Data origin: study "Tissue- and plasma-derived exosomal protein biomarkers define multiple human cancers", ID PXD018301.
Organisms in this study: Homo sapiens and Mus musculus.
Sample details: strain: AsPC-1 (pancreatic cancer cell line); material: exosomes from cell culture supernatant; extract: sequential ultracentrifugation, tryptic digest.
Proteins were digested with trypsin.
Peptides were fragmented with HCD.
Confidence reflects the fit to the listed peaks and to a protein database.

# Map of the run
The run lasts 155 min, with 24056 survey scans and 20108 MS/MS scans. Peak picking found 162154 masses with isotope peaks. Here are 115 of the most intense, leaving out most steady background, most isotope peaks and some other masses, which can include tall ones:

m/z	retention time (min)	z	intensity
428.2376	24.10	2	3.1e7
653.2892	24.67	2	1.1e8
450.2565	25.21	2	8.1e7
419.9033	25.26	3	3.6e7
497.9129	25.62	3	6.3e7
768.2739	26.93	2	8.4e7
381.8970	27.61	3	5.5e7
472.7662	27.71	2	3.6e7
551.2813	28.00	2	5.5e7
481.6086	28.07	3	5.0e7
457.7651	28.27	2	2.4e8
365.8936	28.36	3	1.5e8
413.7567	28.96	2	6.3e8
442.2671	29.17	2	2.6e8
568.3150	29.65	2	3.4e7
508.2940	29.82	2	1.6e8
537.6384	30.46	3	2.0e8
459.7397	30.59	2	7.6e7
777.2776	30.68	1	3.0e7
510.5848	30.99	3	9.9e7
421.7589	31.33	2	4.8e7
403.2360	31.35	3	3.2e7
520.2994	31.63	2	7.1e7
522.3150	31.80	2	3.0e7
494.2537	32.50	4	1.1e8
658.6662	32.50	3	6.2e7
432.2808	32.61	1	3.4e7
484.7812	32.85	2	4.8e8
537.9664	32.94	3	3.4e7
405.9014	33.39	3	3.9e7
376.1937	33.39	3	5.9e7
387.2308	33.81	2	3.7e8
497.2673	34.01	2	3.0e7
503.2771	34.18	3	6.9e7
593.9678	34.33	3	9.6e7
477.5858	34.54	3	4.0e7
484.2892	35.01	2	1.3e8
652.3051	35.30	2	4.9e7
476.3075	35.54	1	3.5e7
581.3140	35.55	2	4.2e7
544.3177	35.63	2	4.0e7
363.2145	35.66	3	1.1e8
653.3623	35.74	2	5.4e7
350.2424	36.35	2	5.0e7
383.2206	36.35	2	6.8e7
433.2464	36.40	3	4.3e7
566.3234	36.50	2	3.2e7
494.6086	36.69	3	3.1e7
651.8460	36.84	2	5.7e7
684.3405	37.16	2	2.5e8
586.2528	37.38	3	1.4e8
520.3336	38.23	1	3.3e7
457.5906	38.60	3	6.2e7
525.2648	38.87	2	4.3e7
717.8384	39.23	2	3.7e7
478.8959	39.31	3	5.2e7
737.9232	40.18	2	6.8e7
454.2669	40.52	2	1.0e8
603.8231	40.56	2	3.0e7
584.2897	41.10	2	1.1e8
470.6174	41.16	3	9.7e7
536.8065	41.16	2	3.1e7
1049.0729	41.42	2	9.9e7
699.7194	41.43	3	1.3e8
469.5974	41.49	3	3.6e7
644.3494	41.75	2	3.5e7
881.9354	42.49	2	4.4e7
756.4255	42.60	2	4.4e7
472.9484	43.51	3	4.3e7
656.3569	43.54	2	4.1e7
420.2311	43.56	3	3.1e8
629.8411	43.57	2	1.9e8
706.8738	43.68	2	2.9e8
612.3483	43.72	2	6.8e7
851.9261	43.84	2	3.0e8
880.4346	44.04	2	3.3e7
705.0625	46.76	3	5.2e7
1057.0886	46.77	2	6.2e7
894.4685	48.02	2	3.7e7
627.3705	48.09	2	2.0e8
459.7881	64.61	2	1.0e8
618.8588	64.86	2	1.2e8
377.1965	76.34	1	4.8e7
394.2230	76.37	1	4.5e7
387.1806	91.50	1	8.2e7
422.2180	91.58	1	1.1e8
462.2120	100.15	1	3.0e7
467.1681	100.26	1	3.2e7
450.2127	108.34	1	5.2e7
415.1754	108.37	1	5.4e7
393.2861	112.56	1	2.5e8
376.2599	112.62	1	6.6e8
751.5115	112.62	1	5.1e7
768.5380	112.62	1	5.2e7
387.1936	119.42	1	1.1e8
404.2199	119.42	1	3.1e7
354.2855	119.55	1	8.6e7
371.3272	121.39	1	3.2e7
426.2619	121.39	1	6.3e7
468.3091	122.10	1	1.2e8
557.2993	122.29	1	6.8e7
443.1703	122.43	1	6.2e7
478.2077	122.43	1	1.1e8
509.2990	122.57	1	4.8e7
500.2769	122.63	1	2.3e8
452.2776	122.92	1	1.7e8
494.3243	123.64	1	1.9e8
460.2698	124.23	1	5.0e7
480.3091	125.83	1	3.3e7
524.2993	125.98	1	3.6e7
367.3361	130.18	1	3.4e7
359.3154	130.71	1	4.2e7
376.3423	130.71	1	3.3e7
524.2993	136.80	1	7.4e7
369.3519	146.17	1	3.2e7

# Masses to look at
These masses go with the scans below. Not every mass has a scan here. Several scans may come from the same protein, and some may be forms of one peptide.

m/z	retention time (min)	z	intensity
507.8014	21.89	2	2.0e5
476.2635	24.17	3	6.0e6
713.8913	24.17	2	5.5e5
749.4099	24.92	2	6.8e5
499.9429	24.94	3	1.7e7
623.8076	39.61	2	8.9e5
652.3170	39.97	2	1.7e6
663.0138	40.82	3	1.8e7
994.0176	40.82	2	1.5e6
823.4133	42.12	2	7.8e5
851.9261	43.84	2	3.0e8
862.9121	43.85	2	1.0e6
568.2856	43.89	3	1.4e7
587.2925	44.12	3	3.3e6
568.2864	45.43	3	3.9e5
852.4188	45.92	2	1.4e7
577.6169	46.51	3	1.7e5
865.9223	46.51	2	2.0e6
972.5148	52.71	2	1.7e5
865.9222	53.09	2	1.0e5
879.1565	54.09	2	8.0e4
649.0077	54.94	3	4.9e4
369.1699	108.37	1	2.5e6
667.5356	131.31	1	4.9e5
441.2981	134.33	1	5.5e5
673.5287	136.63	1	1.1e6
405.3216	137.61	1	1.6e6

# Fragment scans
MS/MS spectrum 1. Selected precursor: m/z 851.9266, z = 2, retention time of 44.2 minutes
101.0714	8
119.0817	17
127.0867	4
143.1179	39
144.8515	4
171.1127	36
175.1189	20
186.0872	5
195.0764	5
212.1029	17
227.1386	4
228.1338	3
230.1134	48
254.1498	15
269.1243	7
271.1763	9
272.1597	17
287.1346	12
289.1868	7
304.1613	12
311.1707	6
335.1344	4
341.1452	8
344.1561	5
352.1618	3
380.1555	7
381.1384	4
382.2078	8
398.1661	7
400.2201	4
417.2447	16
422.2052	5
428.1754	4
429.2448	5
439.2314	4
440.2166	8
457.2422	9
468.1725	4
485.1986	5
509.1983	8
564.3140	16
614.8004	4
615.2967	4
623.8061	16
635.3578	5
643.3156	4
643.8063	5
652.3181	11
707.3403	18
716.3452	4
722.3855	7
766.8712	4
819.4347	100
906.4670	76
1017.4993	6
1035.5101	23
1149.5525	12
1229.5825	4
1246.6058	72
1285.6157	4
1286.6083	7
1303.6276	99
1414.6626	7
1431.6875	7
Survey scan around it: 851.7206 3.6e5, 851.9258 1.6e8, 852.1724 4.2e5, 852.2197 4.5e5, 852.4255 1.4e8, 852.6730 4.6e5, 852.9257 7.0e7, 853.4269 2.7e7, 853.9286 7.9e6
Ion assignments: 101.0714 (immonium Q), 143.1179 (a_2), 171.1127 (b_2), 175.1189 (y_1), 186.0872 (internal-QG), 212.1029 (internal-PN), 230.1134 (internal-TQ), 254.1498 (b_3-18), 269.1243 (internal-GPN), 272.1597 (b_3), 287.1346 (y_2-17), 304.1613 (y_2), 341.1452 (internal-PNE), 382.2078 (b_4-18), 398.1661 (internal-GPNE), 400.2201 (b_4), 417.2447 (y_3), 428.1754 (internal-PNES), 429.2448 (a_5), 439.2314 (b_5-18), 440.2166 (b_5-17), 457.2422 (b_5), 564.3140 (y_4), 614.8004 (y_11-18^2+), 615.2967 (y_11-17^2+), 623.8061 (y_11^2+), 643.3156 (y_12-18^2+), 643.8063 (y_12-17^2+), 652.3181 (y_12^2+), 707.3403 (y_13-18^2+), 716.3452 (y_13^2+), 722.3855 (y_6), 766.8712 (y_14^2+), 819.4347 (y_7), 906.4670 (y_8), 1017.4993 (y_9-18), 1035.5101 (y_9), 1149.5525 (y_10), 1229.5825 (y_11-17), 1246.6058 (y_11), 1285.6157 (y_12-18), 1286.6083 (b_13), 1303.6276 (y_12), 1414.6626 (y_13-17), 1431.6875 (y_13)
Possible peptides:
* GITQGPNESPSAFLER (99%)
Protein: Gag-Pol polyprotein (Q1KYL9, Mus musculus)

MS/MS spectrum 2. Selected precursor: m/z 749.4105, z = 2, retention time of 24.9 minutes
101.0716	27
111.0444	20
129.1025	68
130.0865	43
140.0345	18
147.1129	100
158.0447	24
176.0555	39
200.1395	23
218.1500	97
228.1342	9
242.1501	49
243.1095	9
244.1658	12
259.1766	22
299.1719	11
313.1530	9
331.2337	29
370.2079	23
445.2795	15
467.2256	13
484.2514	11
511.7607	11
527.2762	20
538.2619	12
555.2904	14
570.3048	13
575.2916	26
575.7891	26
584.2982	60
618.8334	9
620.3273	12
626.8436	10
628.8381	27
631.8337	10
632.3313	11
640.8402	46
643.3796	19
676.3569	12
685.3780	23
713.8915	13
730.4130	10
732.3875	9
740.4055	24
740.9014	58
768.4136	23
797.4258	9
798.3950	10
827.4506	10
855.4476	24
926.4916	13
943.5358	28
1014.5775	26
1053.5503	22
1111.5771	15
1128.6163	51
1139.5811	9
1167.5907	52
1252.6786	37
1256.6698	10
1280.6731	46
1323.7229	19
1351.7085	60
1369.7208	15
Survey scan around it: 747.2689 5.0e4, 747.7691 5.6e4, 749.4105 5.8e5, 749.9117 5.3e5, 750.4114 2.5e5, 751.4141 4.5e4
Ion assignments: 101.0716 (a_2), 129.1025 (y_1-18), 130.0865 (y_1-17), 147.1129 (y_1), 200.1395 (y_2-18), 218.1500 (y_2), 228.1342 (internal-NL), 242.1501 (b_3), 243.1095 (internal-QN), 299.1719 (internal-GLQ), 313.1530 (internal-PTN), 331.2337 (y_3), 370.2079 (b_4), 445.2795 (y_4), 467.2256 (b_5-17), 484.2514 (b_5), 527.2762 (b_11^2+), 538.2619 (b_6-17), 555.2904 (b_6), 575.2916 (b_12-18^2+), 575.7891 (b_12-17^2+), 584.2982 (b_12^2+), 620.3273 (y_12-17^2+), 628.8381 (y_12^2+), 631.8337 (b_13-18^2+), 632.3313 (b_13-17^2+), 640.8402 (b_13^2+), 643.3796 (y_6), 676.3569 (b_14^2+), 685.3780 (y_13^2+), 713.8915 (y_14^2+), 730.4130 (y_7), 740.4055 (p-18^2+), 740.9014 (p-17^2+), 768.4136 (b_8), 827.4506 (a_9), 855.4476 (b_9), 943.5358 (y_9), 1014.5775 (y_10), 1053.5503 (b_11), 1111.5771 (y_11-17), 1128.6163 (y_11), 1167.5907 (b_12), 1252.6786 (a_13), 1256.6698 (y_12), 1280.6731 (b_13), 1323.7229 (a_14), 1351.7085 (b_14)
Possible peptides:
* AGLQNAGRSPTNLAK (99%)
Protein: Gag-Pol polyprotein (Q1KYL9, Mus musculus)

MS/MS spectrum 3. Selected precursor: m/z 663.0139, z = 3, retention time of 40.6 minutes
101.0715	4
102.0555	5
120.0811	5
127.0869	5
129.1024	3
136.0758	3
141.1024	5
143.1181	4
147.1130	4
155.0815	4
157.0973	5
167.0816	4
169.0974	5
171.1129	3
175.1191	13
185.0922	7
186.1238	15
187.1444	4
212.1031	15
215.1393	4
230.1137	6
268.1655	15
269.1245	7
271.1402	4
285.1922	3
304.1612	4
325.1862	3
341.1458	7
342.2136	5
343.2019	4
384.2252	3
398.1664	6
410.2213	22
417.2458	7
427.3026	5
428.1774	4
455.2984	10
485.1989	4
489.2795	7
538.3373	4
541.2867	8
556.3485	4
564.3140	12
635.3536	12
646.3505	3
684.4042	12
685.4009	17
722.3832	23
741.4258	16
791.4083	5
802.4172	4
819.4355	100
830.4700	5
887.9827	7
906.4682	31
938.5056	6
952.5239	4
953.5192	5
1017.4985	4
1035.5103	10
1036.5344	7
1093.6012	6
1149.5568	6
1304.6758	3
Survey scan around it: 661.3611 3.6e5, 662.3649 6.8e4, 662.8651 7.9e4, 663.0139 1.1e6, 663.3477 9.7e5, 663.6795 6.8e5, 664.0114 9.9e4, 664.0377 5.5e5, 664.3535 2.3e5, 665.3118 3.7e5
Compared with scan 1, the neutral mass is about 284.18 Da heavier. Shared peaks include that scan's y_2, y_3, y_4, y_6, y_7, y_8, y_9 and y_10. Shifted by that mass: that scan's b_2 to 455.2984 (b_4 here), b_3 to 556.3485 (b_5 here), b_4 to 684.4042 (b_6 here), b_5 to 741.4258 (b_7 here).
Ion assignments: 101.0715 (immonium Q), 102.0555 (immonium E), 120.0811 (immonium F), 127.0869 (internal-GP-28), 129.1024 (a_1), 143.1181 (internal-GI-28), 155.0815 (internal-GP), 157.0973 (b_1), 167.0816 (internal-SP-18), 171.1129 (internal-GI), 175.1191 (y_1), 185.0922 (internal-SP), 186.1238 (internal-KG), 187.1444 (internal-IT-28), 212.1031 (internal-PN), 215.1393 (internal-IT), 230.1137 (internal-TQ), 268.1655 (b_2-17), 269.1245 (internal-GPN), 285.1922 (b_2), 304.1612 (y_2), 325.1862 (b_3-17), 341.1458 (internal-PNE), 342.2136 (b_3), 398.1664 (internal-GPNE), 410.2213 (y_7^2+), 417.2458 (y_3), 427.3026 (a_4), 428.1774 (internal-PNES), 455.2984 (b_4), 538.3373 (b_5-18), 541.2867 (b_10^2+), 556.3485 (b_5), 564.3140 (y_4), 635.3536 (y_5), 684.4042 (b_6), 722.3832 (y_6), 741.4258 (b_7), 802.4172 (y_7-17), 819.4355 (y_7), 906.4682 (y_8), 952.5239 (b_9), 953.5192 (b_9 13C), 1017.4985 (y_9-18), 1035.5103 (y_9), 1149.5568 (y_10)
Possible peptides:
* [Carbamidomethyl]-VKGITQGPNESPSAFLER (85%)
* other (15%)
Protein: Gag-Pol polyprotein (Q1KYL9, Mus musculus)

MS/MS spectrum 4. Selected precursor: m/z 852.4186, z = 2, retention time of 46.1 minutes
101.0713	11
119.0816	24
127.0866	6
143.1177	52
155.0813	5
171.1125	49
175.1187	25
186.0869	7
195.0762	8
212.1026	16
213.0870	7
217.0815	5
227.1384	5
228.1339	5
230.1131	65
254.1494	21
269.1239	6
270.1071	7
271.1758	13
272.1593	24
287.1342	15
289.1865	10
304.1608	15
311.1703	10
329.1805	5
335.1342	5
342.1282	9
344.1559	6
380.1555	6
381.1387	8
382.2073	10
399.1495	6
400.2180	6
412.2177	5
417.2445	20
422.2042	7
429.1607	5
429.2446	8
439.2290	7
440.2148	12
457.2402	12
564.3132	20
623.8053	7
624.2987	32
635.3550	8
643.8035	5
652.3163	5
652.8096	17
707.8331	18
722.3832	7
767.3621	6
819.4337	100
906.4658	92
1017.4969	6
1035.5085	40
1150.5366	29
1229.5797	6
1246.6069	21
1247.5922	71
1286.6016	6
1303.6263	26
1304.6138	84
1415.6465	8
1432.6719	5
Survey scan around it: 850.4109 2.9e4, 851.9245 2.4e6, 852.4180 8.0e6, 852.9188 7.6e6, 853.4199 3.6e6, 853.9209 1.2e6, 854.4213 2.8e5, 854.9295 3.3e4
Ion assignments: 101.0713 (immonium Q), 127.0866 (internal-GP-28), 143.1177 (a_2), 155.0813 (internal-GP), 171.1125 (b_2), 175.1187 (y_1), 186.0869 (internal-QG), 212.1026 (internal-TQ-18), 213.0870 (internal-PD), 217.0815 (internal-ES), 230.1131 (internal-TQ), 254.1494 (b_3-18), 270.1071 (internal-GPD), 272.1593 (b_3), 287.1342 (y_2-17), 304.1608 (y_2), 342.1282 (internal-PDE), 382.2073 (b_4-18), 399.1495 (internal-GPDE), 400.2180 (b_4), 417.2445 (y_3), 429.1607 (internal-PDES), 429.2446 (a_5), 439.2290 (b_5-18), 440.2148 (b_5-17), 457.2402 (b_5), 564.3132 (y_4), 624.2987 (y_11^2+), 635.3550 (y_5), 643.8035 (y_12-18^2+), 652.8096 (y_12^2+), 707.8331 (y_13-18^2+), 722.3832 (y_6), 767.3621 (y_14^2+), 819.4337 (y_7), 906.4658 (y_8), 1017.4969 (y_9-18), 1035.5085 (y_9), 1150.5366 (y_10), 1229.5797 (y_11-18), 1247.5922 (y_11), 1286.6016 (y_12-18), 1304.6138 (y_12), 1415.6465 (y_13-17), 1432.6719 (y_13)
Possible peptides:
* GITQGPDESPSAFLER (99%)
Protein: Gag-Pol polyprotein (Q1KYL9, Mus musculus) (or a close relative)

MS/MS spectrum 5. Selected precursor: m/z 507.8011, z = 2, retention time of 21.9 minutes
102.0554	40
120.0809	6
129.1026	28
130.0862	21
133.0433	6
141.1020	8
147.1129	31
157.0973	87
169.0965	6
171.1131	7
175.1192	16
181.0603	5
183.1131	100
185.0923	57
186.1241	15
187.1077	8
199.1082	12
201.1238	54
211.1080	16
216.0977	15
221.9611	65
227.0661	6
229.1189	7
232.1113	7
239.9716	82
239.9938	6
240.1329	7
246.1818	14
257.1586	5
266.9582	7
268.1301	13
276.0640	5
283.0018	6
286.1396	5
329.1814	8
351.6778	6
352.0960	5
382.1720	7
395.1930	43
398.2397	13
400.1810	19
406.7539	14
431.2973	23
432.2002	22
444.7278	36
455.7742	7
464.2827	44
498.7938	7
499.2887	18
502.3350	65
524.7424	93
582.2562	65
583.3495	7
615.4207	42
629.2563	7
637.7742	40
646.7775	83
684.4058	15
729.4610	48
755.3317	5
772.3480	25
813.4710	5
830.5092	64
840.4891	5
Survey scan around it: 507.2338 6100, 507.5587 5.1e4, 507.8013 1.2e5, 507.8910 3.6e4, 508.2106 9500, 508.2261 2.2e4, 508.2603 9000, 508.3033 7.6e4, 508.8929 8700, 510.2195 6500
Ion assignments: 129.1026 (y_1-18), 130.0862 (y_1-17), 147.1129 (y_1), 157.0973 (a_2), 185.0923 (b_2), 246.1818 (y_2), 268.1301 (b_3-18), 286.1396 (b_3), 329.1814 (internal-TNL), 382.1720 (b_4-18), 400.1810 (b_4), 406.7539 (y_7-18^2+), 431.2973 (y_3), 455.7742 (y_8-17^2+), 464.2827 (y_8^2+), 498.7938 (p-18^2+), 499.2887 (p-17^2+), 502.3350 (y_4), 615.4207 (y_5), 729.4610 (y_6), 830.5092 (y_7)
Possible peptides:
* SPTNLAK[Carbamidomethyl]VK (90%)
Protein: Gag-Pol polyprotein (Q1KYL9, Mus musculus)

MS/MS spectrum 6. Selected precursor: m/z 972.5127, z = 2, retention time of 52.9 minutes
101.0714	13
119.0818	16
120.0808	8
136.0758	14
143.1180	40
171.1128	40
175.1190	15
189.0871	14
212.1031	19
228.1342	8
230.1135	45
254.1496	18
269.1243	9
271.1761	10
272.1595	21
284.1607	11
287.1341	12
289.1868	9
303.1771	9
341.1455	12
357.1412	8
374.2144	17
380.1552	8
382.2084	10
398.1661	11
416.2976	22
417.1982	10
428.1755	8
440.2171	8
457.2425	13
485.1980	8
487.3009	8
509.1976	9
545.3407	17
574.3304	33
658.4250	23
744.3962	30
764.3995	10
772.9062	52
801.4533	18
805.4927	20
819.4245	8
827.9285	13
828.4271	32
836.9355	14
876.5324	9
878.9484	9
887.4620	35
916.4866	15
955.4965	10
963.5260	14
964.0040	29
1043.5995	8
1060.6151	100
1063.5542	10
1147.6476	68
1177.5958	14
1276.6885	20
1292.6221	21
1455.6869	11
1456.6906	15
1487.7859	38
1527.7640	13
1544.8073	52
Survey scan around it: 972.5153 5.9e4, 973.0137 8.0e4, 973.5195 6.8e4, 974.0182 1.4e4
Against scan 1, the neutral mass is about 241.17 Da heavier. Shared peaks include scan 1's b_2, b_3 and b_5. Moved by the same mass: scan 1's y_1 to 416.2976 (y_3 here), y_2 to 545.3407 (y_4 here), y_3 to 658.4250 (y_5 here), y_4 to 805.4927 (y_6 here), y_7 to 1060.6151 (y_9 here).
Ion assignments: 101.0714 (immonium Q), 120.0808 (immonium F), 143.1180 (a_2), 171.1128 (b_2), 212.1031 (internal-PN), 230.1135 (internal-TQ), 254.1496 (b_3-18), 269.1243 (internal-GPN), 272.1595 (b_3), 287.1341 (internal-TQG), 341.1455 (internal-PNE), 382.2084 (b_4-18), 398.1661 (internal-GPNE), 416.2976 (y_3), 428.1755 (internal-PNES), 440.2171 (b_5-17), 457.2425 (b_5), 545.3407 (y_4), 574.3304 (y_10^2+), 658.4250 (y_5), 744.3962 (y_13^2+), 764.3995 (y_14-17^2+), 772.9062 (y_14^2+), 805.4927 (y_6), 827.9285 (y_15-18^2+), 828.4271 (y_15-17^2+), 836.9355 (y_15^2+), 876.5324 (y_7), 878.9484 (y_16-17^2+), 887.4620 (y_16^2+), 964.0040 (p-17^2+), 1060.6151 (y_9), 1147.6476 (y_10), 1276.6885 (y_11), 1487.7859 (y_13), 1544.8073 (y_14)
Possible peptides:
* GITQGPNESPSAFLERLK (99%)
Protein: Gag-Pol polyprotein (Q1KYL9, Mus musculus)

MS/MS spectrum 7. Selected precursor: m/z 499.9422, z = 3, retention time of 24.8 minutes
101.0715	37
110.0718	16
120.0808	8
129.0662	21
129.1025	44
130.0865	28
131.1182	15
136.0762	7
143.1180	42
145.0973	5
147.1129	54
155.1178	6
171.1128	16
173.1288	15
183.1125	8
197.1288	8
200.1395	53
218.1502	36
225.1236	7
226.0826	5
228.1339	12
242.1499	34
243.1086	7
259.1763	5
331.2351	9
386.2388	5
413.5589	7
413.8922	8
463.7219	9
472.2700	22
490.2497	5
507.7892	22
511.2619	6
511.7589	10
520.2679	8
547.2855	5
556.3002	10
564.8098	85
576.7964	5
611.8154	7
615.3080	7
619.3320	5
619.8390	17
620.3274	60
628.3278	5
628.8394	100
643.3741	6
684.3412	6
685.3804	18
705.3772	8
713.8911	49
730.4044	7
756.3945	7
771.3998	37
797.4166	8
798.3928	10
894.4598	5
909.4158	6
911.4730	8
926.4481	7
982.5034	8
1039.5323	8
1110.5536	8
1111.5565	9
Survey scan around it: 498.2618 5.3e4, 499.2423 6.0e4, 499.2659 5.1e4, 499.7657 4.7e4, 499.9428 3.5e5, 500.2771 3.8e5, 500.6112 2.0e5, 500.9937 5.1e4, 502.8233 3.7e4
Same neutral mass as scan 2, at another charge and at about the same time. Shared peaks include scan 2's y_1, y_2, y_3, y_6, y_7, y_12^2+, y_13^2+ and y_14^2+.
Ion assignments: 101.0715 (a_2), 129.0662 (b_2), 129.1025 (y_1-18), 130.0865 (y_1-17), 143.1180 (internal-GL-28), 147.1129 (y_1), 171.1128 (internal-GL), 200.1395 (y_2-18), 218.1502 (y_2), 228.1339 (internal-NL), 242.1499 (b_3), 243.1086 (internal-QN), 331.2351 (y_3), 472.2700 (y_9^2+), 507.7892 (y_10^2+), 556.3002 (y_11-17^2+), 564.8098 (y_11^2+), 619.8390 (y_12-18^2+), 620.3274 (y_12-17^2+), 628.8394 (y_12^2+), 643.3741 (y_6), 685.3804 (y_13^2+), 705.3772 (y_14-17^2+), 713.8911 (y_14^2+), 730.4044 (y_7)
Possible peptides:
* AGLQNAGRSPTNLAK (99%)
Protein: Gag-Pol polyprotein (Q1KYL9, Mus musculus)

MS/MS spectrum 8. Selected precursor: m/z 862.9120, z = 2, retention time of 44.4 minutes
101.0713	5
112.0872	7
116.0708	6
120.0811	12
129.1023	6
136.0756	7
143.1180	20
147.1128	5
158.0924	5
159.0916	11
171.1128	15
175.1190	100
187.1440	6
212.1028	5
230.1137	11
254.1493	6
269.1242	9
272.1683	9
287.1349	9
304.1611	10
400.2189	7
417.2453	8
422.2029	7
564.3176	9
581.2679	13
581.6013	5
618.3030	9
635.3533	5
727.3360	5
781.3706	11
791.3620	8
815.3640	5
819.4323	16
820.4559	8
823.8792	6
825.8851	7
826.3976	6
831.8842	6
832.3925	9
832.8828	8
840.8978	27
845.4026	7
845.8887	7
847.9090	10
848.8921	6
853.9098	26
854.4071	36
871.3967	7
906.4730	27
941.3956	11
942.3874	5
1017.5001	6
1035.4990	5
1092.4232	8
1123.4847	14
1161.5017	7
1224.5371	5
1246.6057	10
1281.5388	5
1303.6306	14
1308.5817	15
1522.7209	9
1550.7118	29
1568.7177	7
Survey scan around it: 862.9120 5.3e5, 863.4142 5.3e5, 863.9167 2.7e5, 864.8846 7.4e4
Ion assignments: no assignments
Possible peptides: not identified

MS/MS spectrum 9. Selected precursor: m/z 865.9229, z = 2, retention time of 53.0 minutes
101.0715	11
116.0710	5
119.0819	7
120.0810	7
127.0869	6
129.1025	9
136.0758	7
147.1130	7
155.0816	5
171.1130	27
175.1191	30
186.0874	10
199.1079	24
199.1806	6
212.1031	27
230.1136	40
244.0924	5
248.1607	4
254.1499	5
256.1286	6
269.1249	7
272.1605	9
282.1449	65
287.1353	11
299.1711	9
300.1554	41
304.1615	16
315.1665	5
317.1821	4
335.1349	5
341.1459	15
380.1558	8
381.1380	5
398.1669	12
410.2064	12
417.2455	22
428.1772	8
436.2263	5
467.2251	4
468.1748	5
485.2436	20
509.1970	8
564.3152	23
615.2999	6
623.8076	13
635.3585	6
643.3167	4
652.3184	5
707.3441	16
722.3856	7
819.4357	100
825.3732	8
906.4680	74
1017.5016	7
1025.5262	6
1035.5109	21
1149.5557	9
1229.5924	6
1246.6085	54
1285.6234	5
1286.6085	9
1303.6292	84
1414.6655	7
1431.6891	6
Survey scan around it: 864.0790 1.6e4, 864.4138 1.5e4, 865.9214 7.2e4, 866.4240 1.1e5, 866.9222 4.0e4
Compared with scan 1, this peptide measures about 27.99 Da heavier. Shared peaks include scan 1's y_8, y_9, y_10, y_11, y_11^2+, y_12, y_12^2+ and y_13. Moved by the same mass: scan 1's b_2 to 199.1079, b_3 to 300.1554.
Ion assignments: 101.0715 (immonium Q), 120.0810 (immonium F), 127.0869 (internal-GP-28), 155.0816 (internal-GP), 171.1130 (a_2), 175.1191 (y_1), 186.0874 (internal-QG), 199.1079 (b_2), 212.1031 (internal-PN), 230.1136 (internal-TQ), 244.0924 (internal-NE), 256.1286 (internal-PSA), 269.1249 (internal-GPN), 272.1605 (a_3), 282.1449 (b_3-18), 287.1353 (y_2-17), 300.1554 (b_3), 304.1615 (y_2), 341.1459 (internal-PNE), 398.1669 (internal-GPNE), 410.2064 (b_4-18), 417.2455 (y_3), 428.1772 (internal-PNES), 467.2251 (b_5-18), 564.3152 (y_4), 615.2999 (y_11-17^2+), 623.8076 (y_11^2+), 643.3167 (y_12-18^2+), 652.3184 (y_12^2+), 707.3441 (y_13-18^2+), 722.3856 (y_6), 819.4357 (y_7), 825.3732 (b_8), 906.4680 (y_8), 1017.5016 (y_9-18), 1035.5109 (y_9), 1149.5557 (y_10), 1246.6085 (y_11), 1285.6234 (y_12-18), 1286.6085 (y_12-17), 1303.6292 (y_12), 1414.6655 (y_13-17), 1431.6891 (y_13)
Possible peptides:
* [Formyl]-GITQGPNESPSAFLER (55%)
* GIT[Formyl]QGPNESPSAFLER (30%)
* other (15%)
Protein: Gag-Pol polyprotein (Q1KYL9, Mus musculus)

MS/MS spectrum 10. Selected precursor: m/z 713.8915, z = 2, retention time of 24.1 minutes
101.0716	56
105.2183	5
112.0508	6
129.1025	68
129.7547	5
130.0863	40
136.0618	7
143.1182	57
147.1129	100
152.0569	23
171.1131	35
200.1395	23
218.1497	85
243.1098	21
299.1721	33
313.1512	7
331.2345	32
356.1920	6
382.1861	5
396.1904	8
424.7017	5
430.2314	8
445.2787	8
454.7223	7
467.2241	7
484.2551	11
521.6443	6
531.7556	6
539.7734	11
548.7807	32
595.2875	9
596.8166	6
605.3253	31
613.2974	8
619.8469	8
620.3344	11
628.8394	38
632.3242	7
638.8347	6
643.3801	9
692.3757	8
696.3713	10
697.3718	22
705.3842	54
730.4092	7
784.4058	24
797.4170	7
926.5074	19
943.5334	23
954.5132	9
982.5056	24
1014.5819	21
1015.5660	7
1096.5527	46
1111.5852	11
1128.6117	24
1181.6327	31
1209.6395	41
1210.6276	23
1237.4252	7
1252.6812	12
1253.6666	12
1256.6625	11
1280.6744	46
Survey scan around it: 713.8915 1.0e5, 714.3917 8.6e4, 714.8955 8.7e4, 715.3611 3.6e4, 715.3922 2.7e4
Against scan 7, this peptide measures about 71.04 Da lighter. Shared peaks include scan 7's y_1, y_2, y_3, y_6, y_7 and y_12^2+. Shifted by that mass: that scan's b_3 to 171.1131 (b_2 here).
Ion assignments: 101.0716 (immonium Q), 129.1025 (y_1-18), 130.0863 (y_1-17), 143.1182 (a_2), 147.1129 (y_1), 171.1131 (b_2), 200.1395 (y_2-18), 218.1497 (y_2), 243.1098 (internal-QN), 299.1721 (b_3), 313.1512 (internal-PTN), 331.2345 (y_3), 356.1920 (internal-LQN), 396.1904 (b_4-17), 445.2787 (y_4), 467.2241 (b_5-17), 484.2551 (b_5), 539.7734 (b_11-18^2+), 548.7807 (b_11^2+), 596.8166 (b_12-17^2+), 605.3253 (b_12^2+), 620.3344 (y_12-17^2+), 628.8394 (y_12^2+), 632.3242 (b_13-17^2+), 643.3801 (y_6), 697.3718 (b_7), 705.3842 (p-17^2+), 730.4092 (y_7), 784.4058 (b_8), 926.5074 (y_9-17), 943.5334 (y_9), 954.5132 (a_10), 982.5056 (b_10), 1014.5819 (y_10), 1096.5527 (b_11), 1111.5852 (y_11-17), 1128.6117 (y_11), 1181.6327 (a_12), 1209.6395 (b_12), 1252.6812 (a_13), 1256.6625 (y_12), 1280.6744 (b_13)
Possible peptides:
* GLQNAGRSPTNLAK (99%)
Protein: Gag-Pol polyprotein (Q1KYL9, Mus musculus)

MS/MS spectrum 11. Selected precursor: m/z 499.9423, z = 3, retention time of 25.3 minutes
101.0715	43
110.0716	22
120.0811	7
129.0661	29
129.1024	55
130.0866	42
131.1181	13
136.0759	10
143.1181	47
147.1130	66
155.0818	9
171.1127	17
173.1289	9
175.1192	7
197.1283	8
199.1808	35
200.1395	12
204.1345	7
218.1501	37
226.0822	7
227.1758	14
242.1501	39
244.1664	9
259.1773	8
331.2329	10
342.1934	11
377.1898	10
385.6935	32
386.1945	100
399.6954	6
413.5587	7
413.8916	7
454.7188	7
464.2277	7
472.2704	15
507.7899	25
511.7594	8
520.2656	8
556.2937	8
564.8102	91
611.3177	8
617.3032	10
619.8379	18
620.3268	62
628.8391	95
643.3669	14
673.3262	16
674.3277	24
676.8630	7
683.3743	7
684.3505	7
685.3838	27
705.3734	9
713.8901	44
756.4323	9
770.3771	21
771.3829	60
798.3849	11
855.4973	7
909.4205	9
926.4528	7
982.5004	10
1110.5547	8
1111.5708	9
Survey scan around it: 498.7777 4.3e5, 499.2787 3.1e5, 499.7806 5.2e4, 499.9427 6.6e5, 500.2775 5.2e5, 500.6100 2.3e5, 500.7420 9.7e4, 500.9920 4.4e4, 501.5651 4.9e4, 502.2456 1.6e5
The same precursor as scan 7. Shared peaks include that scan's y_2, y_3, y_9^2+, y_10^2+, y_11^2+, y_12^2+, y_13^2+ and y_14^2+.
Ion assignments: 101.0715 (a_2), 129.0661 (b_2), 129.1024 (y_1-18), 130.0866 (y_1-17), 143.1181 (internal-GL-28), 147.1130 (y_1), 171.1127 (internal-GL), 200.1395 (y_2-18), 218.1501 (y_2), 242.1501 (b_3), 331.2329 (y_3), 472.2704 (y_9^2+), 507.7899 (y_10^2+), 556.2937 (y_11-17^2+), 564.8102 (y_11^2+), 619.8379 (y_12-18^2+), 620.3268 (y_12-17^2+), 628.8391 (y_12^2+), 676.8630 (y_13-17^2+), 685.3838 (y_13^2+), 705.3734 (y_14-17^2+), 713.8901 (y_14^2+)
Possible peptides:
* AGLQNAGRSPTNLAK (99%)
Protein: Gag-Pol polyprotein (Q1KYL9, Mus musculus)

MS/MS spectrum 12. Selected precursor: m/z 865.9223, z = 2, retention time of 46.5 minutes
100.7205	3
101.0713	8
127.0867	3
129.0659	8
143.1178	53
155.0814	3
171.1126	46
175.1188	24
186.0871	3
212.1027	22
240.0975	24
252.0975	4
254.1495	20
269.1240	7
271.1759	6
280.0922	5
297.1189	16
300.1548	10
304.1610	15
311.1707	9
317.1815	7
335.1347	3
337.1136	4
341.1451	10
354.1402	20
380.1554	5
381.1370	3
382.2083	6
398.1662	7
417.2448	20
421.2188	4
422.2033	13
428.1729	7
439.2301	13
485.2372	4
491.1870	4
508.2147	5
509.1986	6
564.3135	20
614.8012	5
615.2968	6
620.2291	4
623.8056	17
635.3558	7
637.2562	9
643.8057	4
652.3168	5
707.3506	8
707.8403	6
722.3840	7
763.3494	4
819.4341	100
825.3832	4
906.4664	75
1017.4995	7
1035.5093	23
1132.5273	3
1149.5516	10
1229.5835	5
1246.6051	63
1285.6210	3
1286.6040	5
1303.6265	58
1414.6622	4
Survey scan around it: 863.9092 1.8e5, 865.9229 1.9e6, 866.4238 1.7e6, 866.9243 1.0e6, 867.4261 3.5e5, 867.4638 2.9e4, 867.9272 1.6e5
Compared with scan 1, this peptide measures about 27.99 Da heavier. Recurring here: scan 1's y_7, y_8, y_9, y_10, y_11, y_11^2+, y_12 and y_12^2+. Shifted by that mass: that scan's b_3 to 300.1548, b_5 to 485.2372.
Ion assignments: 101.0713 (immonium Q), 127.0867 (internal-GP-28), 143.1178 (a_2), 155.0814 (internal-GP), 171.1126 (b_2), 175.1188 (y_1), 186.0871 (internal-QG), 212.1027 (internal-PN), 269.1240 (internal-GPN), 300.1548 (b_3), 304.1610 (y_2), 341.1451 (internal-PNE), 398.1662 (internal-GPNE), 417.2448 (y_3), 485.2372 (b_5), 564.3135 (y_4), 614.8012 (y_11-18^2+), 615.2968 (y_11-17^2+), 623.8056 (y_11^2+), 635.3558 (y_5), 643.8057 (y_12-17^2+), 652.3168 (y_12^2+), 722.3840 (y_6), 819.4341 (y_7), 906.4664 (y_8), 1017.4995 (y_9-18), 1035.5093 (y_9), 1132.5273 (y_10-17), 1149.5516 (y_10), 1229.5835 (y_11-17), 1246.6051 (y_11), 1285.6210 (y_12-18), 1286.6040 (y_12-17), 1303.6265 (y_12), 1414.6622 (y_13-17)
Possible peptides:
* GIT[Formyl]QGPNESPSAFLER (85%)
* other (15%)
Protein: Gag-Pol polyprotein (Q1KYL9, Mus musculus)

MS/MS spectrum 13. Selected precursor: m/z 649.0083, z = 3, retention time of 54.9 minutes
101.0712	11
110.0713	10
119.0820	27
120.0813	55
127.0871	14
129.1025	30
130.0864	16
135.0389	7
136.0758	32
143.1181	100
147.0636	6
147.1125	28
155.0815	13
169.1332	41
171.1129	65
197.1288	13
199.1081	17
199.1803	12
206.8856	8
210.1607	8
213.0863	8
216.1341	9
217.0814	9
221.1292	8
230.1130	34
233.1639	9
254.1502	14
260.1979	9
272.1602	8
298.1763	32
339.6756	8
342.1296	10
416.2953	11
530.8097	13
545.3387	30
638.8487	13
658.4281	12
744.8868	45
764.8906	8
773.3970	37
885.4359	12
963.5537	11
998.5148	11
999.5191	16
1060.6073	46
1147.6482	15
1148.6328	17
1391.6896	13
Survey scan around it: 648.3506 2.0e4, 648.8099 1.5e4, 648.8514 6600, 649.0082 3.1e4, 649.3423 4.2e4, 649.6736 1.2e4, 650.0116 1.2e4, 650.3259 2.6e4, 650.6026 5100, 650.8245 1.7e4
Against scan 4, this peptide measures about 241.18 Da heavier. Shared peaks include scan 4's b_2 and b_3. Shifted by that mass: scan 4's y_1 to 416.2953 (y_3 here), y_2 to 545.3387 (y_4 here), y_3 to 658.4281 (y_5 here), y_6 to 963.5537 (y_8 here), y_7 to 1060.6073 (y_9 here).
Ion assignments: 101.0712 (immonium Q), 120.0813 (immonium F), 127.0871 (internal-GP-28), 129.1025 (y_1-18), 130.0864 (y_1-17), 143.1181 (a_2), 147.1125 (y_1), 155.0815 (internal-GP), 171.1129 (b_2), 213.0863 (internal-PD), 217.0814 (internal-ES), 230.1130 (internal-TQ), 254.1502 (b_3-18), 260.1979 (y_2), 272.1602 (b_3), 342.1296 (internal-PDE), 416.2953 (y_3), 530.8097 (y_9^2+), 545.3387 (y_4), 638.8487 (y_11^2+), 658.4281 (y_5), 744.8868 (y_13^2+), 764.8906 (y_14-17^2+), 773.3970 (y_14^2+), 963.5537 (y_8), 1060.6073 (y_9), 1147.6482 (y_10)
Possible peptides:
* GITQGPDESPSAFLERLK (99%)
Protein: Gag-Pol polyprotein (Q1KYL9, Mus musculus) (or a close relative)

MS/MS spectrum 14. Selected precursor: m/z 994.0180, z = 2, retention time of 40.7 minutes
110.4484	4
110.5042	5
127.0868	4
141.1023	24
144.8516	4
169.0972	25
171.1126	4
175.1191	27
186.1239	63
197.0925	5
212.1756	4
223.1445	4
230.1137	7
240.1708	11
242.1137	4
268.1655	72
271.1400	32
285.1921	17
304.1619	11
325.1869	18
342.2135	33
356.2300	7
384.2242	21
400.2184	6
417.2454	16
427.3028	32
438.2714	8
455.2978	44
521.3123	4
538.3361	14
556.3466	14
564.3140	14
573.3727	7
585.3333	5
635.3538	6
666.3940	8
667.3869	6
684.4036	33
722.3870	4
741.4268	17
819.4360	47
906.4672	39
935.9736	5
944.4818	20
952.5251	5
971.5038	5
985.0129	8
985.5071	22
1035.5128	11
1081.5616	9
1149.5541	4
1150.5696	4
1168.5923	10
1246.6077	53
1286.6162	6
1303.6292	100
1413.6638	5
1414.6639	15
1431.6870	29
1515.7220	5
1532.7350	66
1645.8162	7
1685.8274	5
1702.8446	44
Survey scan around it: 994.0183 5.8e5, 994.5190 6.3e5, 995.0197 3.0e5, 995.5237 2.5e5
Ion assignments: 171.1126 (internal-GI), 175.1191 (y_1), 230.1137 (internal-TQ), 268.1655 (b_2-17), 285.1921 (b_2), 304.1619 (y_2), 325.1869 (b_3-17), 342.2135 (b_3), 356.2300 (internal-K[Carbamidomethyl]GI), 400.2184 (y_3-17), 417.2454 (y_3), 427.3028 (a_4), 438.2714 (b_4-17), 455.2978 (b_4), 538.3361 (b_5-18), 556.3466 (b_5), 564.3140 (y_4), 635.3538 (y_5), 666.3940 (b_6-18), 684.4036 (b_6), 722.3870 (y_6), 741.4268 (b_7), 819.4360 (y_7), 906.4672 (y_8), 935.9736 (y_17-17^2+), 944.4818 (y_17^2+), 952.5251 (b_9), 985.0129 (p-18^2+), 985.5071 (p-17^2+), 1035.5128 (y_9), 1081.5616 (b_10), 1149.5541 (y_10), 1168.5923 (b_11), 1246.6077 (y_11), 1303.6292 (y_12), 1413.6638 (y_13-18), 1414.6639 (y_13-17), 1431.6870 (y_13), 1532.7350 (y_14), 1645.8162 (y_15), 1685.8274 (y_16-17), 1702.8446 (y_16)
Possible peptides:
* VK[Carbamidomethyl]GITQGPNESPSAFLER (45%)
* [Carbamidomethyl]-VKGITQGPNESPSAFLER (30%)
* other (25%)
Protein: Gag-Pol polyprotein (Q1KYL9, Mus musculus), if the peptide is right

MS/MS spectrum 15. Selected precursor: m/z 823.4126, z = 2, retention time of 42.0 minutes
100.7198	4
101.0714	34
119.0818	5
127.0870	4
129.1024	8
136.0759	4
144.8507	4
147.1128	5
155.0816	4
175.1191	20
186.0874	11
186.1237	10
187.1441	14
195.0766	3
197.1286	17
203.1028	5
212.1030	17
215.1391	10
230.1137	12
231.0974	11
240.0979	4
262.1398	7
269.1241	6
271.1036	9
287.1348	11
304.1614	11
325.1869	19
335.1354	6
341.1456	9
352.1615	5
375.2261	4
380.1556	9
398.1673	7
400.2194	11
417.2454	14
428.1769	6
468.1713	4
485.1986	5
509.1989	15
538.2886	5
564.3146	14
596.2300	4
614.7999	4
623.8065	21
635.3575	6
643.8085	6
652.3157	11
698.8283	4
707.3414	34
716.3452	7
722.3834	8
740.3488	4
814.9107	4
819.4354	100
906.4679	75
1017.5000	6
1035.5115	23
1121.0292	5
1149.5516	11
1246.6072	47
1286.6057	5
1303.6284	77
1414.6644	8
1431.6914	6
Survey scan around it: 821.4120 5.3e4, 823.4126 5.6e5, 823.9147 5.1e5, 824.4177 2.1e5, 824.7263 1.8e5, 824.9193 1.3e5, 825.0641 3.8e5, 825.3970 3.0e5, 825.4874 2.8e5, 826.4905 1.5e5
Compared with scan 1, this peptide measures about 57.03 Da lighter. The peaks in common include that scan's y_9, y_10, y_11, y_11^2+, y_12, y_12^2+, y_13 and y_13^2+. Shifted by that mass: scan 1's b_5 to 400.2194 (b_4 here).
Ion assignments: 101.0714 (immonium Q), 127.0870 (internal-GP-28), 155.0816 (internal-GP), 175.1191 (y_1), 186.0874 (internal-QG), 187.1441 (a_2), 197.1286 (b_2-18), 212.1030 (internal-PN), 215.1391 (b_2), 230.1137 (internal-TQ), 269.1241 (internal-GPN), 287.1348 (y_2-17), 304.1614 (y_2), 325.1869 (b_3-18), 341.1456 (internal-PNE), 398.1673 (internal-GPNE), 400.2194 (b_4), 417.2454 (y_3), 428.1769 (internal-PNES), 564.3146 (y_4), 614.7999 (y_11-18^2+), 623.8065 (y_11^2+), 635.3575 (y_5), 643.8085 (y_12-17^2+), 652.3157 (y_12^2+), 707.3414 (y_13-18^2+), 716.3452 (y_13^2+), 722.3834 (y_6), 819.4354 (y_7), 906.4679 (y_8), 1017.5000 (y_9-18), 1035.5115 (y_9), 1149.5516 (y_10), 1246.6072 (y_11), 1286.6057 (y_12-17), 1303.6284 (y_12), 1414.6644 (y_13-17), 1431.6914 (y_13)
Possible peptides:
* ITQGPNESPSAFLER (99%)
Protein: Gag-Pol polyprotein (Q1KYL9, Mus musculus)

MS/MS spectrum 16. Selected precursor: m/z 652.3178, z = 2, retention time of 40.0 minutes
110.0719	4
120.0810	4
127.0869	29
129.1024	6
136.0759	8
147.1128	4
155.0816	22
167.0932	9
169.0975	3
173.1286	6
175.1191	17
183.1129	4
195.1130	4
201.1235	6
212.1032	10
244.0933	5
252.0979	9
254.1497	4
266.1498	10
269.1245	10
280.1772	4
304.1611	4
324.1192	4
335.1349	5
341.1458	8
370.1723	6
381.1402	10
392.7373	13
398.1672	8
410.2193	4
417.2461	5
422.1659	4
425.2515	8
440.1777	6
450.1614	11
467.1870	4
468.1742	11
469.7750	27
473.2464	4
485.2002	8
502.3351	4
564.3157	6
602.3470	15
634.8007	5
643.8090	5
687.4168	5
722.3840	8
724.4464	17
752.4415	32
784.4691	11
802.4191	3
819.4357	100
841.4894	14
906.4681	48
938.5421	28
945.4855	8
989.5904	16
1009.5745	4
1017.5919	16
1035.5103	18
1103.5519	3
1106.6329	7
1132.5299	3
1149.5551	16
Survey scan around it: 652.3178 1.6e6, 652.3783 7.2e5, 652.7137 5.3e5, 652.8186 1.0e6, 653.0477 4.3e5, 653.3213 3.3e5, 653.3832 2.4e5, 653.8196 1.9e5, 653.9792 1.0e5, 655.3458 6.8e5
Against scan 15, the neutral mass is about 342.19 Da lighter. Recurring here: scan 15's y_2, y_3, y_4, y_6, y_7, y_8, y_9 and y_10.
Ion assignments: 120.0810 (immonium F), 127.0869 (a_2), 155.0816 (b_2), 175.1191 (y_1), 212.1032 (internal-PN), 244.0933 (internal-NE), 252.0979 (b_3-17), 269.1245 (b_3), 304.1611 (y_2), 341.1458 (internal-PNE), 370.1723 (a_4), 381.1402 (b_4-17), 398.1672 (b_4), 410.2193 (y_7^2+), 417.2461 (y_3), 467.1870 (b_5-18), 468.1742 (b_5-17), 485.2002 (b_5), 564.3157 (y_4), 643.8090 (p-17^2+), 722.3840 (y_6), 819.4357 (y_7), 906.4681 (y_8), 1035.5103 (y_9), 1132.5299 (y_10-17), 1149.5551 (y_10)
Possible peptides:
* GPNESPSAFLER (99%)
Protein: Gag-Pol polyprotein (Q1KYL9, Mus musculus)

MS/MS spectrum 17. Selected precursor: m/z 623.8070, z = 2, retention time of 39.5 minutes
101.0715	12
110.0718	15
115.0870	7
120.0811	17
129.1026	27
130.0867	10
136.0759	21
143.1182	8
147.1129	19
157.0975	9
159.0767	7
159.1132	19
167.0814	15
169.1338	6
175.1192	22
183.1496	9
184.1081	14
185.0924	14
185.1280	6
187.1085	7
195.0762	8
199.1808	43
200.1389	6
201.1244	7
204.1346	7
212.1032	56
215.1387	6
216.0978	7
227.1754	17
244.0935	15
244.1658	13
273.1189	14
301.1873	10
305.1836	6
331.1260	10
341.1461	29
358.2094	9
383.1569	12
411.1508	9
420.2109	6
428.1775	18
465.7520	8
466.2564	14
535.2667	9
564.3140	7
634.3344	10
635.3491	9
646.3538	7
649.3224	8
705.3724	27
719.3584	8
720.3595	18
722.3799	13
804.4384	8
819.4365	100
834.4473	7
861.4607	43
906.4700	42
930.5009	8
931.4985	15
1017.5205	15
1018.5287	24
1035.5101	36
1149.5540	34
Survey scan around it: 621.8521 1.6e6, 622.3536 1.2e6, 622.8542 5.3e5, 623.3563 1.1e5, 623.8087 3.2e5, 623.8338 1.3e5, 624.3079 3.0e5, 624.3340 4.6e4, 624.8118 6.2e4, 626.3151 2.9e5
Relative to scan 16, this peptide measures about 57.02 Da lighter. Recurring here: that scan's y_1, y_4, y_6, y_7, y_8, y_9 and y_10. Shifted by that mass: scan 16's b_3 to 212.1032 (b_2 here), b_4 to 341.1461 (b_3 here), b_5 to 428.1775 (b_4 here).
Ion assignments: 120.0811 (immonium F), 175.1192 (y_1), 184.1081 (a_2), 195.0762 (b_2-17), 212.1032 (b_2), 331.1260 (internal-NES), 341.1461 (b_3), 411.1508 (b_4-17), 428.1775 (b_4), 564.3140 (y_4), 635.3491 (y_5), 722.3799 (y_6), 819.4365 (y_7), 906.4700 (y_8), 1035.5101 (y_9), 1149.5540 (y_10)
Possible peptides:
* PNESPSAFLER (99%)
Protein: Gag-Pol polyprotein (Q1KYL9, Mus musculus)

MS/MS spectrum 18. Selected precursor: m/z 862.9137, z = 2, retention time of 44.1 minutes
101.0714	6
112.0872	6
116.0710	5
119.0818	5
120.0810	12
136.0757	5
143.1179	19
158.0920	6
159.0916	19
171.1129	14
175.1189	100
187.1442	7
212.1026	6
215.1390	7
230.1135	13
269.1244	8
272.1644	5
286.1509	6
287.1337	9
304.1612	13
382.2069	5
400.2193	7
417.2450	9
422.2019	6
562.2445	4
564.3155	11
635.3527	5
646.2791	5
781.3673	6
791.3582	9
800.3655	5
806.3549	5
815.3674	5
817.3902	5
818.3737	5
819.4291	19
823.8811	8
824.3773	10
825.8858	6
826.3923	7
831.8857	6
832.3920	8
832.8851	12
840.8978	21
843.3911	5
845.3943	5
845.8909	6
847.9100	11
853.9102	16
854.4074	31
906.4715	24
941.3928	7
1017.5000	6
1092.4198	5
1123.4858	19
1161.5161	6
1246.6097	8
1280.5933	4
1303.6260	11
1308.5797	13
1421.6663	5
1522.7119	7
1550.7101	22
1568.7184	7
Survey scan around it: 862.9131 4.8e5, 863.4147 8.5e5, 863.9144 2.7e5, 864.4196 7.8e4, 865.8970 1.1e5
Ion assignments: no assignments
Possible peptides: none found

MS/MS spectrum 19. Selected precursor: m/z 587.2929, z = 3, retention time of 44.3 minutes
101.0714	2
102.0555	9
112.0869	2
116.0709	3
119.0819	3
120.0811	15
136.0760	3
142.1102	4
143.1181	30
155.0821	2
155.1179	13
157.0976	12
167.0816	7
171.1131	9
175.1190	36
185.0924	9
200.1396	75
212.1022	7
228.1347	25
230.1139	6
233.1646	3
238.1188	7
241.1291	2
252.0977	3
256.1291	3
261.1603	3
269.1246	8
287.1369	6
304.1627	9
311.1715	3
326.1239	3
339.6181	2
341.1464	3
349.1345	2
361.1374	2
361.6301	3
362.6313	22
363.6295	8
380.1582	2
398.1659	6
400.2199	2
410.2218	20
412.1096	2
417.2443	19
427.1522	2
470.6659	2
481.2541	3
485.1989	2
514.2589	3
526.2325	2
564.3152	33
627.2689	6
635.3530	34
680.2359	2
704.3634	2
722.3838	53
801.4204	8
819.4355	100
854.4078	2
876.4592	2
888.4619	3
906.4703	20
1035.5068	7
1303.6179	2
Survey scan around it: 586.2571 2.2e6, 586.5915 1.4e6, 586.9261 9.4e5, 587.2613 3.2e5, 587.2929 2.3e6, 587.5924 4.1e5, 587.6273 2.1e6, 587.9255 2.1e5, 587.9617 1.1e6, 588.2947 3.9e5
Relative to scan 1, the neutral mass is about 57.02 Da heavier. Shared peaks include scan 1's y_2, y_3, y_4, y_6, y_7, y_8, y_9 and y_12. Shifted by that mass: that scan's b_2 to 228.1347, b_5 to 514.2589.
Ion assignments: 101.0714 (immonium Q), 102.0555 (immonium E), 112.0869 (immonium R-17), 120.0811 (immonium F), 155.0821 (internal-GP), 157.0976 (internal-SP-28), 167.0816 (internal-SP-18), 175.1190 (y_1), 185.0924 (internal-SP), 200.1396 (a_2), 212.1022 (internal-PN), 228.1347 (b_2), 230.1139 (internal-TQ), 233.1646 (internal-FL-28), 238.1188 (internal-PSA-18), 256.1291 (internal-PSA), 261.1603 (internal-FL), 269.1246 (internal-GPN), 287.1369 (y_2-17), 304.1627 (y_2), 311.1715 (b_3-18), 341.1464 (internal-PNE), 398.1659 (internal-GPNE), 400.2199 (y_3-17), 410.2218 (y_7^2+), 417.2443 (y_3), 514.2589 (b_5), 564.3152 (y_4), 635.3530 (y_5), 704.3634 (y_6-18), 722.3838 (y_6), 801.4204 (y_7-18), 819.4355 (y_7), 854.4078 (b_8), 888.4619 (y_8-18), 906.4703 (y_8), 1035.5068 (y_9), 1303.6179 (y_12)
Possible peptides:
* [Carbamidomethyl]-GITQGPNESPSAFLER (70%)
* other (30%)
Protein: Gag-Pol polyprotein (Q1KYL9, Mus musculus), if the peptide is right

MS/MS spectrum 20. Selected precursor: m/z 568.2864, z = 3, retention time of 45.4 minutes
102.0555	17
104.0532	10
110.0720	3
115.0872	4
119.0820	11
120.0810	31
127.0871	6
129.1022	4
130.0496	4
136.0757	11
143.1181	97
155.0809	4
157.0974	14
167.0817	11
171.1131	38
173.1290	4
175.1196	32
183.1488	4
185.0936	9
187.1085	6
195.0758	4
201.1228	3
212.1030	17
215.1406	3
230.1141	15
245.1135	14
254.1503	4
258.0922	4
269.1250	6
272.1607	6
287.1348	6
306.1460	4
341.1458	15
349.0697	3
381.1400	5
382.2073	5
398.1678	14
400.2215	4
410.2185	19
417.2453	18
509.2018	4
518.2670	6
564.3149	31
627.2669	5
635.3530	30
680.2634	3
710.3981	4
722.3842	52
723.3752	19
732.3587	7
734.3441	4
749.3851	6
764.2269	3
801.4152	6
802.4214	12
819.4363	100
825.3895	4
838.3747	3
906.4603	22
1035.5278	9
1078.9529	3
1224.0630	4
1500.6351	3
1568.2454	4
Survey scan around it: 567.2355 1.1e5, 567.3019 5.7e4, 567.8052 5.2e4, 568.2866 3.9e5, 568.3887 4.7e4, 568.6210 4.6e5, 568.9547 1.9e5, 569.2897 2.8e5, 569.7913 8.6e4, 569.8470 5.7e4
The same neutral mass as scan 1, at another charge. Shared peaks include scan 1's b_3, b_4, y_1, y_3, y_4, y_6, y_7 and y_8.
Ion assignments: 102.0555 (immonium E), 120.0810 (immonium F), 127.0871 (internal-GP-28), 143.1181 (a_2), 155.0809 (internal-GP), 157.0974 (internal-SP-28), 167.0817 (internal-SP-18), 171.1131 (b_2), 175.1196 (y_1), 185.0936 (internal-SP), 212.1030 (internal-PN), 215.1406 (internal-IT), 230.1141 (internal-TQ), 254.1503 (b_3-18), 269.1250 (internal-GPN), 272.1607 (b_3), 287.1348 (y_2-17), 306.1460 (internal-SAF), 341.1458 (internal-PNE), 382.2073 (b_4-18), 398.1678 (internal-GPNE), 400.2215 (b_4), 410.2185 (y_7^2+), 417.2453 (y_3), 518.2670 (y_9^2+), 564.3149 (y_4), 635.3530 (y_5), 722.3842 (y_6), 801.4152 (y_7-18), 802.4214 (y_7-17), 819.4363 (y_7), 906.4603 (y_8)
Possible peptides:
* GITQGPNESPSAFLER (99%)
Protein: Gag-Pol polyprotein (Q1KYL9, Mus musculus)

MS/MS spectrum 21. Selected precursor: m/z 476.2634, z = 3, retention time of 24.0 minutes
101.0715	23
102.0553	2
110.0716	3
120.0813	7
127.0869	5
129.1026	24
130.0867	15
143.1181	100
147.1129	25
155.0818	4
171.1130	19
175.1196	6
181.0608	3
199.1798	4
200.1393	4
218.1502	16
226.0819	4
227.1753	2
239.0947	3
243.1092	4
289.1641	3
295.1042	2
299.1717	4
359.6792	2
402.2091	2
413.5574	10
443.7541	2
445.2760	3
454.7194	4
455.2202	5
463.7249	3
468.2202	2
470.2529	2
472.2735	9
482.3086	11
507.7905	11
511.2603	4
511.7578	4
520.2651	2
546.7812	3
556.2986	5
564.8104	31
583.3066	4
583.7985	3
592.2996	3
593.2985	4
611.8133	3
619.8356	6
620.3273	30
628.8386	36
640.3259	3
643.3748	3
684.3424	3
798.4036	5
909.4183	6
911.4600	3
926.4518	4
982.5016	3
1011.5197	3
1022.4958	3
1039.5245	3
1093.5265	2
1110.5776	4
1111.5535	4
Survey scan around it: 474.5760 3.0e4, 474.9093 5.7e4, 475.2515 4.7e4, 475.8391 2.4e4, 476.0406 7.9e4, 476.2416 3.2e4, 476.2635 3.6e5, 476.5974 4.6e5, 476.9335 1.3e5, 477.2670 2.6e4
Same neutral mass as scan 10, in a different charge state and at about the same time. Recurring here: scan 10's b_2, b_3, b_10, y_1, y_2, y_4, y_6 and y_12^2+.
Ion assignments: 101.0715 (immonium Q), 129.1026 (y_1-18), 130.0867 (y_1-17), 143.1181 (a_2), 147.1129 (y_1), 171.1130 (b_2), 200.1393 (y_2-18), 218.1502 (y_2), 243.1092 (internal-QN), 299.1717 (b_3), 443.7541 (y_8^2+), 445.2760 (y_4), 470.2529 (p-18^3+), 472.2735 (y_9^2+), 507.7905 (y_10^2+), 556.2986 (y_11-17^2+), 564.8104 (y_11^2+), 619.8356 (y_12-18^2+), 620.3273 (y_12-17^2+), 628.8386 (y_12^2+), 643.3748 (y_6), 982.5016 (b_10)
Possible peptides:
* GLQNAGRSPTNLAK (99%)
Protein: Gag-Pol polyprotein (Q1KYL9, Mus musculus)

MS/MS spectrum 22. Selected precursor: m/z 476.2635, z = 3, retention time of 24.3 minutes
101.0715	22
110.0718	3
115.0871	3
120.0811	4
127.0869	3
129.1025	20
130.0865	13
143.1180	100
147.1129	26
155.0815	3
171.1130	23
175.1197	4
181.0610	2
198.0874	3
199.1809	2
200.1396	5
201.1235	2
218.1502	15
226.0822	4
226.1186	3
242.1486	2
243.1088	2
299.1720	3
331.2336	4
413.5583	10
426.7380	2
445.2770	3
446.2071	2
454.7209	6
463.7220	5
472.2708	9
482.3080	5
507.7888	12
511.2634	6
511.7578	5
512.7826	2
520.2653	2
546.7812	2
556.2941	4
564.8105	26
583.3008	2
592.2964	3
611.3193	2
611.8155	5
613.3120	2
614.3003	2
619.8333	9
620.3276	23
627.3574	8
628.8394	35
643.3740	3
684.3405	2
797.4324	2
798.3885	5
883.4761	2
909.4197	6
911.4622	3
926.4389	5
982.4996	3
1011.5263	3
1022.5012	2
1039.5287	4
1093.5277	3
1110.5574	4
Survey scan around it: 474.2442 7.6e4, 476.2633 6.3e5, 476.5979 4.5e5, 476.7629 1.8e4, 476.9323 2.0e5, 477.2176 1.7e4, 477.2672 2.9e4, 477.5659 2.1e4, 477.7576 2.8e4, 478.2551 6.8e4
The same neutral mass as scan 10, in a different charge state and at about the same time. The peaks in common include that scan's b_3, b_10, y_1, y_2, y_3, y_4, y_6 and y_12^2+.
Ion assignments: 101.0715 (immonium Q), 129.1025 (y_1-18), 130.0865 (y_1-17), 143.1180 (a_2), 147.1129 (y_1), 171.1130 (b_2), 200.1396 (y_2-18), 201.1235 (y_2-17), 218.1502 (y_2), 242.1486 (internal-LQ), 243.1088 (internal-QN), 299.1720 (b_3), 331.2336 (y_3), 445.2770 (y_4), 472.2708 (y_9^2+), 507.7888 (y_10^2+), 556.2941 (y_11-17^2+), 564.8105 (y_11^2+), 619.8333 (y_12-18^2+), 620.3276 (y_12-17^2+), 628.8394 (y_12^2+), 643.3740 (y_6), 982.4996 (b_10)
Possible peptides:
* GLQNAGRSPTNLAK (99%)
Protein: Gag-Pol polyprotein (Q1KYL9, Mus musculus)

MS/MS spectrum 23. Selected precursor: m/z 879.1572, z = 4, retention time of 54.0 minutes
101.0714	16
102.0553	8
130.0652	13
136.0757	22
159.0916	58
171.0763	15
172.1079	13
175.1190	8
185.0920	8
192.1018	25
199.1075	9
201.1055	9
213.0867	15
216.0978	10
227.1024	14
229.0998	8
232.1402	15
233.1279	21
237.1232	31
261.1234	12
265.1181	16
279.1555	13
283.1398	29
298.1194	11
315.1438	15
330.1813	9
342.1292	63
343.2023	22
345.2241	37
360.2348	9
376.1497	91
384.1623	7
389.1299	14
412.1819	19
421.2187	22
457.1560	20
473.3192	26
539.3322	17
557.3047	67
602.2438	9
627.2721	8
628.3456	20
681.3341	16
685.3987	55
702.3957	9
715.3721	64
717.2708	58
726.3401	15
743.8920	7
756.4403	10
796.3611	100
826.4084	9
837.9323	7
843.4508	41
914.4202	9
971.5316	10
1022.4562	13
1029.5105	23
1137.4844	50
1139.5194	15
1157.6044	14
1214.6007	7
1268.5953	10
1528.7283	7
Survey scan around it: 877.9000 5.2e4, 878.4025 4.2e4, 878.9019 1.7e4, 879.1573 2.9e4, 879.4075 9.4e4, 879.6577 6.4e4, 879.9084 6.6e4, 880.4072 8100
Ion assignments: 101.0714 (immonium Q), 102.0553 (immonium E), 136.0757 (immonium Y), 159.0916 (immonium W), 175.1190 (y_1), 232.1402 (y_2), 279.1555 (y_5^2+), 283.1398 (internal-PGQ), 342.1292 (internal-DPE), 345.2241 (y_3), 376.1497 (internal-PYD), 421.2187 (b_3), 457.1560 (internal-DPED), 557.3047 (y_5), 602.2438 (internal-PYDPE), 628.3456 (y_6), 681.3341 (b_5), 715.3721 (y_7), 717.2708 (internal-PYDPED), 796.3611 (b_6), 826.4084 (y_8-17), 1022.4562 (b_8), 1029.5105 (y_9), 1137.4844 (b_9)
Possible peptides:
* RYTPYDPEDPGQE[Carbamidomethyl]TNVSMSFIWQSAPDIGR (30%)
* RYTPYDPEDPGQETNVSM[Carbamidomethyl]SFIWQSAPDIGR (5%)
* other (65%)
Protein: Gag-Pol polyprotein (Q1KYL9, Mus musculus), if the peptide is right

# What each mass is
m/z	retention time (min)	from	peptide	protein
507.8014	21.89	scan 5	SPTNLAK[Carbamidomethyl]VK	Gag-Pol polyprotein (Q1KYL9)
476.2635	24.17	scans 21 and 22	GLQNAGRSPTNLAK	Gag-Pol polyprotein (Q1KYL9)
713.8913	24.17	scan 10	GLQNAGRSPTNLAK	Gag-Pol polyprotein (Q1KYL9)
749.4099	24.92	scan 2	AGLQNAGRSPTNLAK	Gag-Pol polyprotein (Q1KYL9)
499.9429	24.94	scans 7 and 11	AGLQNAGRSPTNLAK	Gag-Pol polyprotein (Q1KYL9)
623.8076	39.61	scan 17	PNESPSAFLER	Gag-Pol polyprotein (Q1KYL9)
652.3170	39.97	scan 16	GPNESPSAFLER	Gag-Pol polyprotein (Q1KYL9)
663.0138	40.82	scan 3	[Carbamidomethyl]-VKGITQGPNESPSAFLER	Gag-Pol polyprotein (Q1KYL9)
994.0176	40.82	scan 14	VK[Carbamidomethyl]GITQGPNESPSAFLER (only a guess)	Gag-Pol polyprotein (Q1KYL9), if the peptide is right
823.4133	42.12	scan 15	ITQGPNESPSAFLER	Gag-Pol polyprotein (Q1KYL9)
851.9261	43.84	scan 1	GITQGPNESPSAFLER	Gag-Pol polyprotein (Q1KYL9)
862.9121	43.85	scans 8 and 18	not assigned	-
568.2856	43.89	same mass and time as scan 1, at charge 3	GITQGPNESPSAFLER	Gag-Pol polyprotein (Q1KYL9)
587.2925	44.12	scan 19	[Carbamidomethyl]-GITQGPNESPSAFLER (uncertain)	Gag-Pol polyprotein (Q1KYL9), if the peptide is right
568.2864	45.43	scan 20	GITQGPNESPSAFLER	Gag-Pol polyprotein (Q1KYL9)
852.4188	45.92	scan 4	GITQGPDESPSAFLER	Gag-Pol polyprotein (Q1KYL9) (or a close relative)
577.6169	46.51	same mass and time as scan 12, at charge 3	GIT[Formyl]QGPNESPSAFLER	Gag-Pol polyprotein (Q1KYL9)
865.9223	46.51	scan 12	GIT[Formyl]QGPNESPSAFLER	Gag-Pol polyprotein (Q1KYL9)
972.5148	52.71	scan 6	GITQGPNESPSAFLERLK	Gag-Pol polyprotein (Q1KYL9)
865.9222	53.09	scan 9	[Formyl]-GITQGPNESPSAFLER (site uncertain)	Gag-Pol polyprotein (Q1KYL9)
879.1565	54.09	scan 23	RYTPYDPEDPGQE[Carbamidomethyl]TNVSMSFIWQSAPDIGR (only a guess)	Gag-Pol polyprotein (Q1KYL9), if the peptide is right
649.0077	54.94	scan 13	GITQGPDESPSAFLERLK	Gag-Pol polyprotein (Q1KYL9) (or a close relative)
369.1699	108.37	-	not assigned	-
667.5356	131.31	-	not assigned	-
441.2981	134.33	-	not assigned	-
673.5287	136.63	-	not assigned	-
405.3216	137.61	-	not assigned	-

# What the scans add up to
- Scans 1, 2, 3, 4, 5, 6, 7, 9, 10, 11, 12, 13, 15, 16, 17, 20, 21 and 22: 11 peptides of Gag-Pol polyprotein (Q1KYL9, Mus musculus). These scans cover residues 338-372 of its 1734 residues. 2 of the peptides could also come from a close relative. Scans 14, 19 and 23 may belong here too.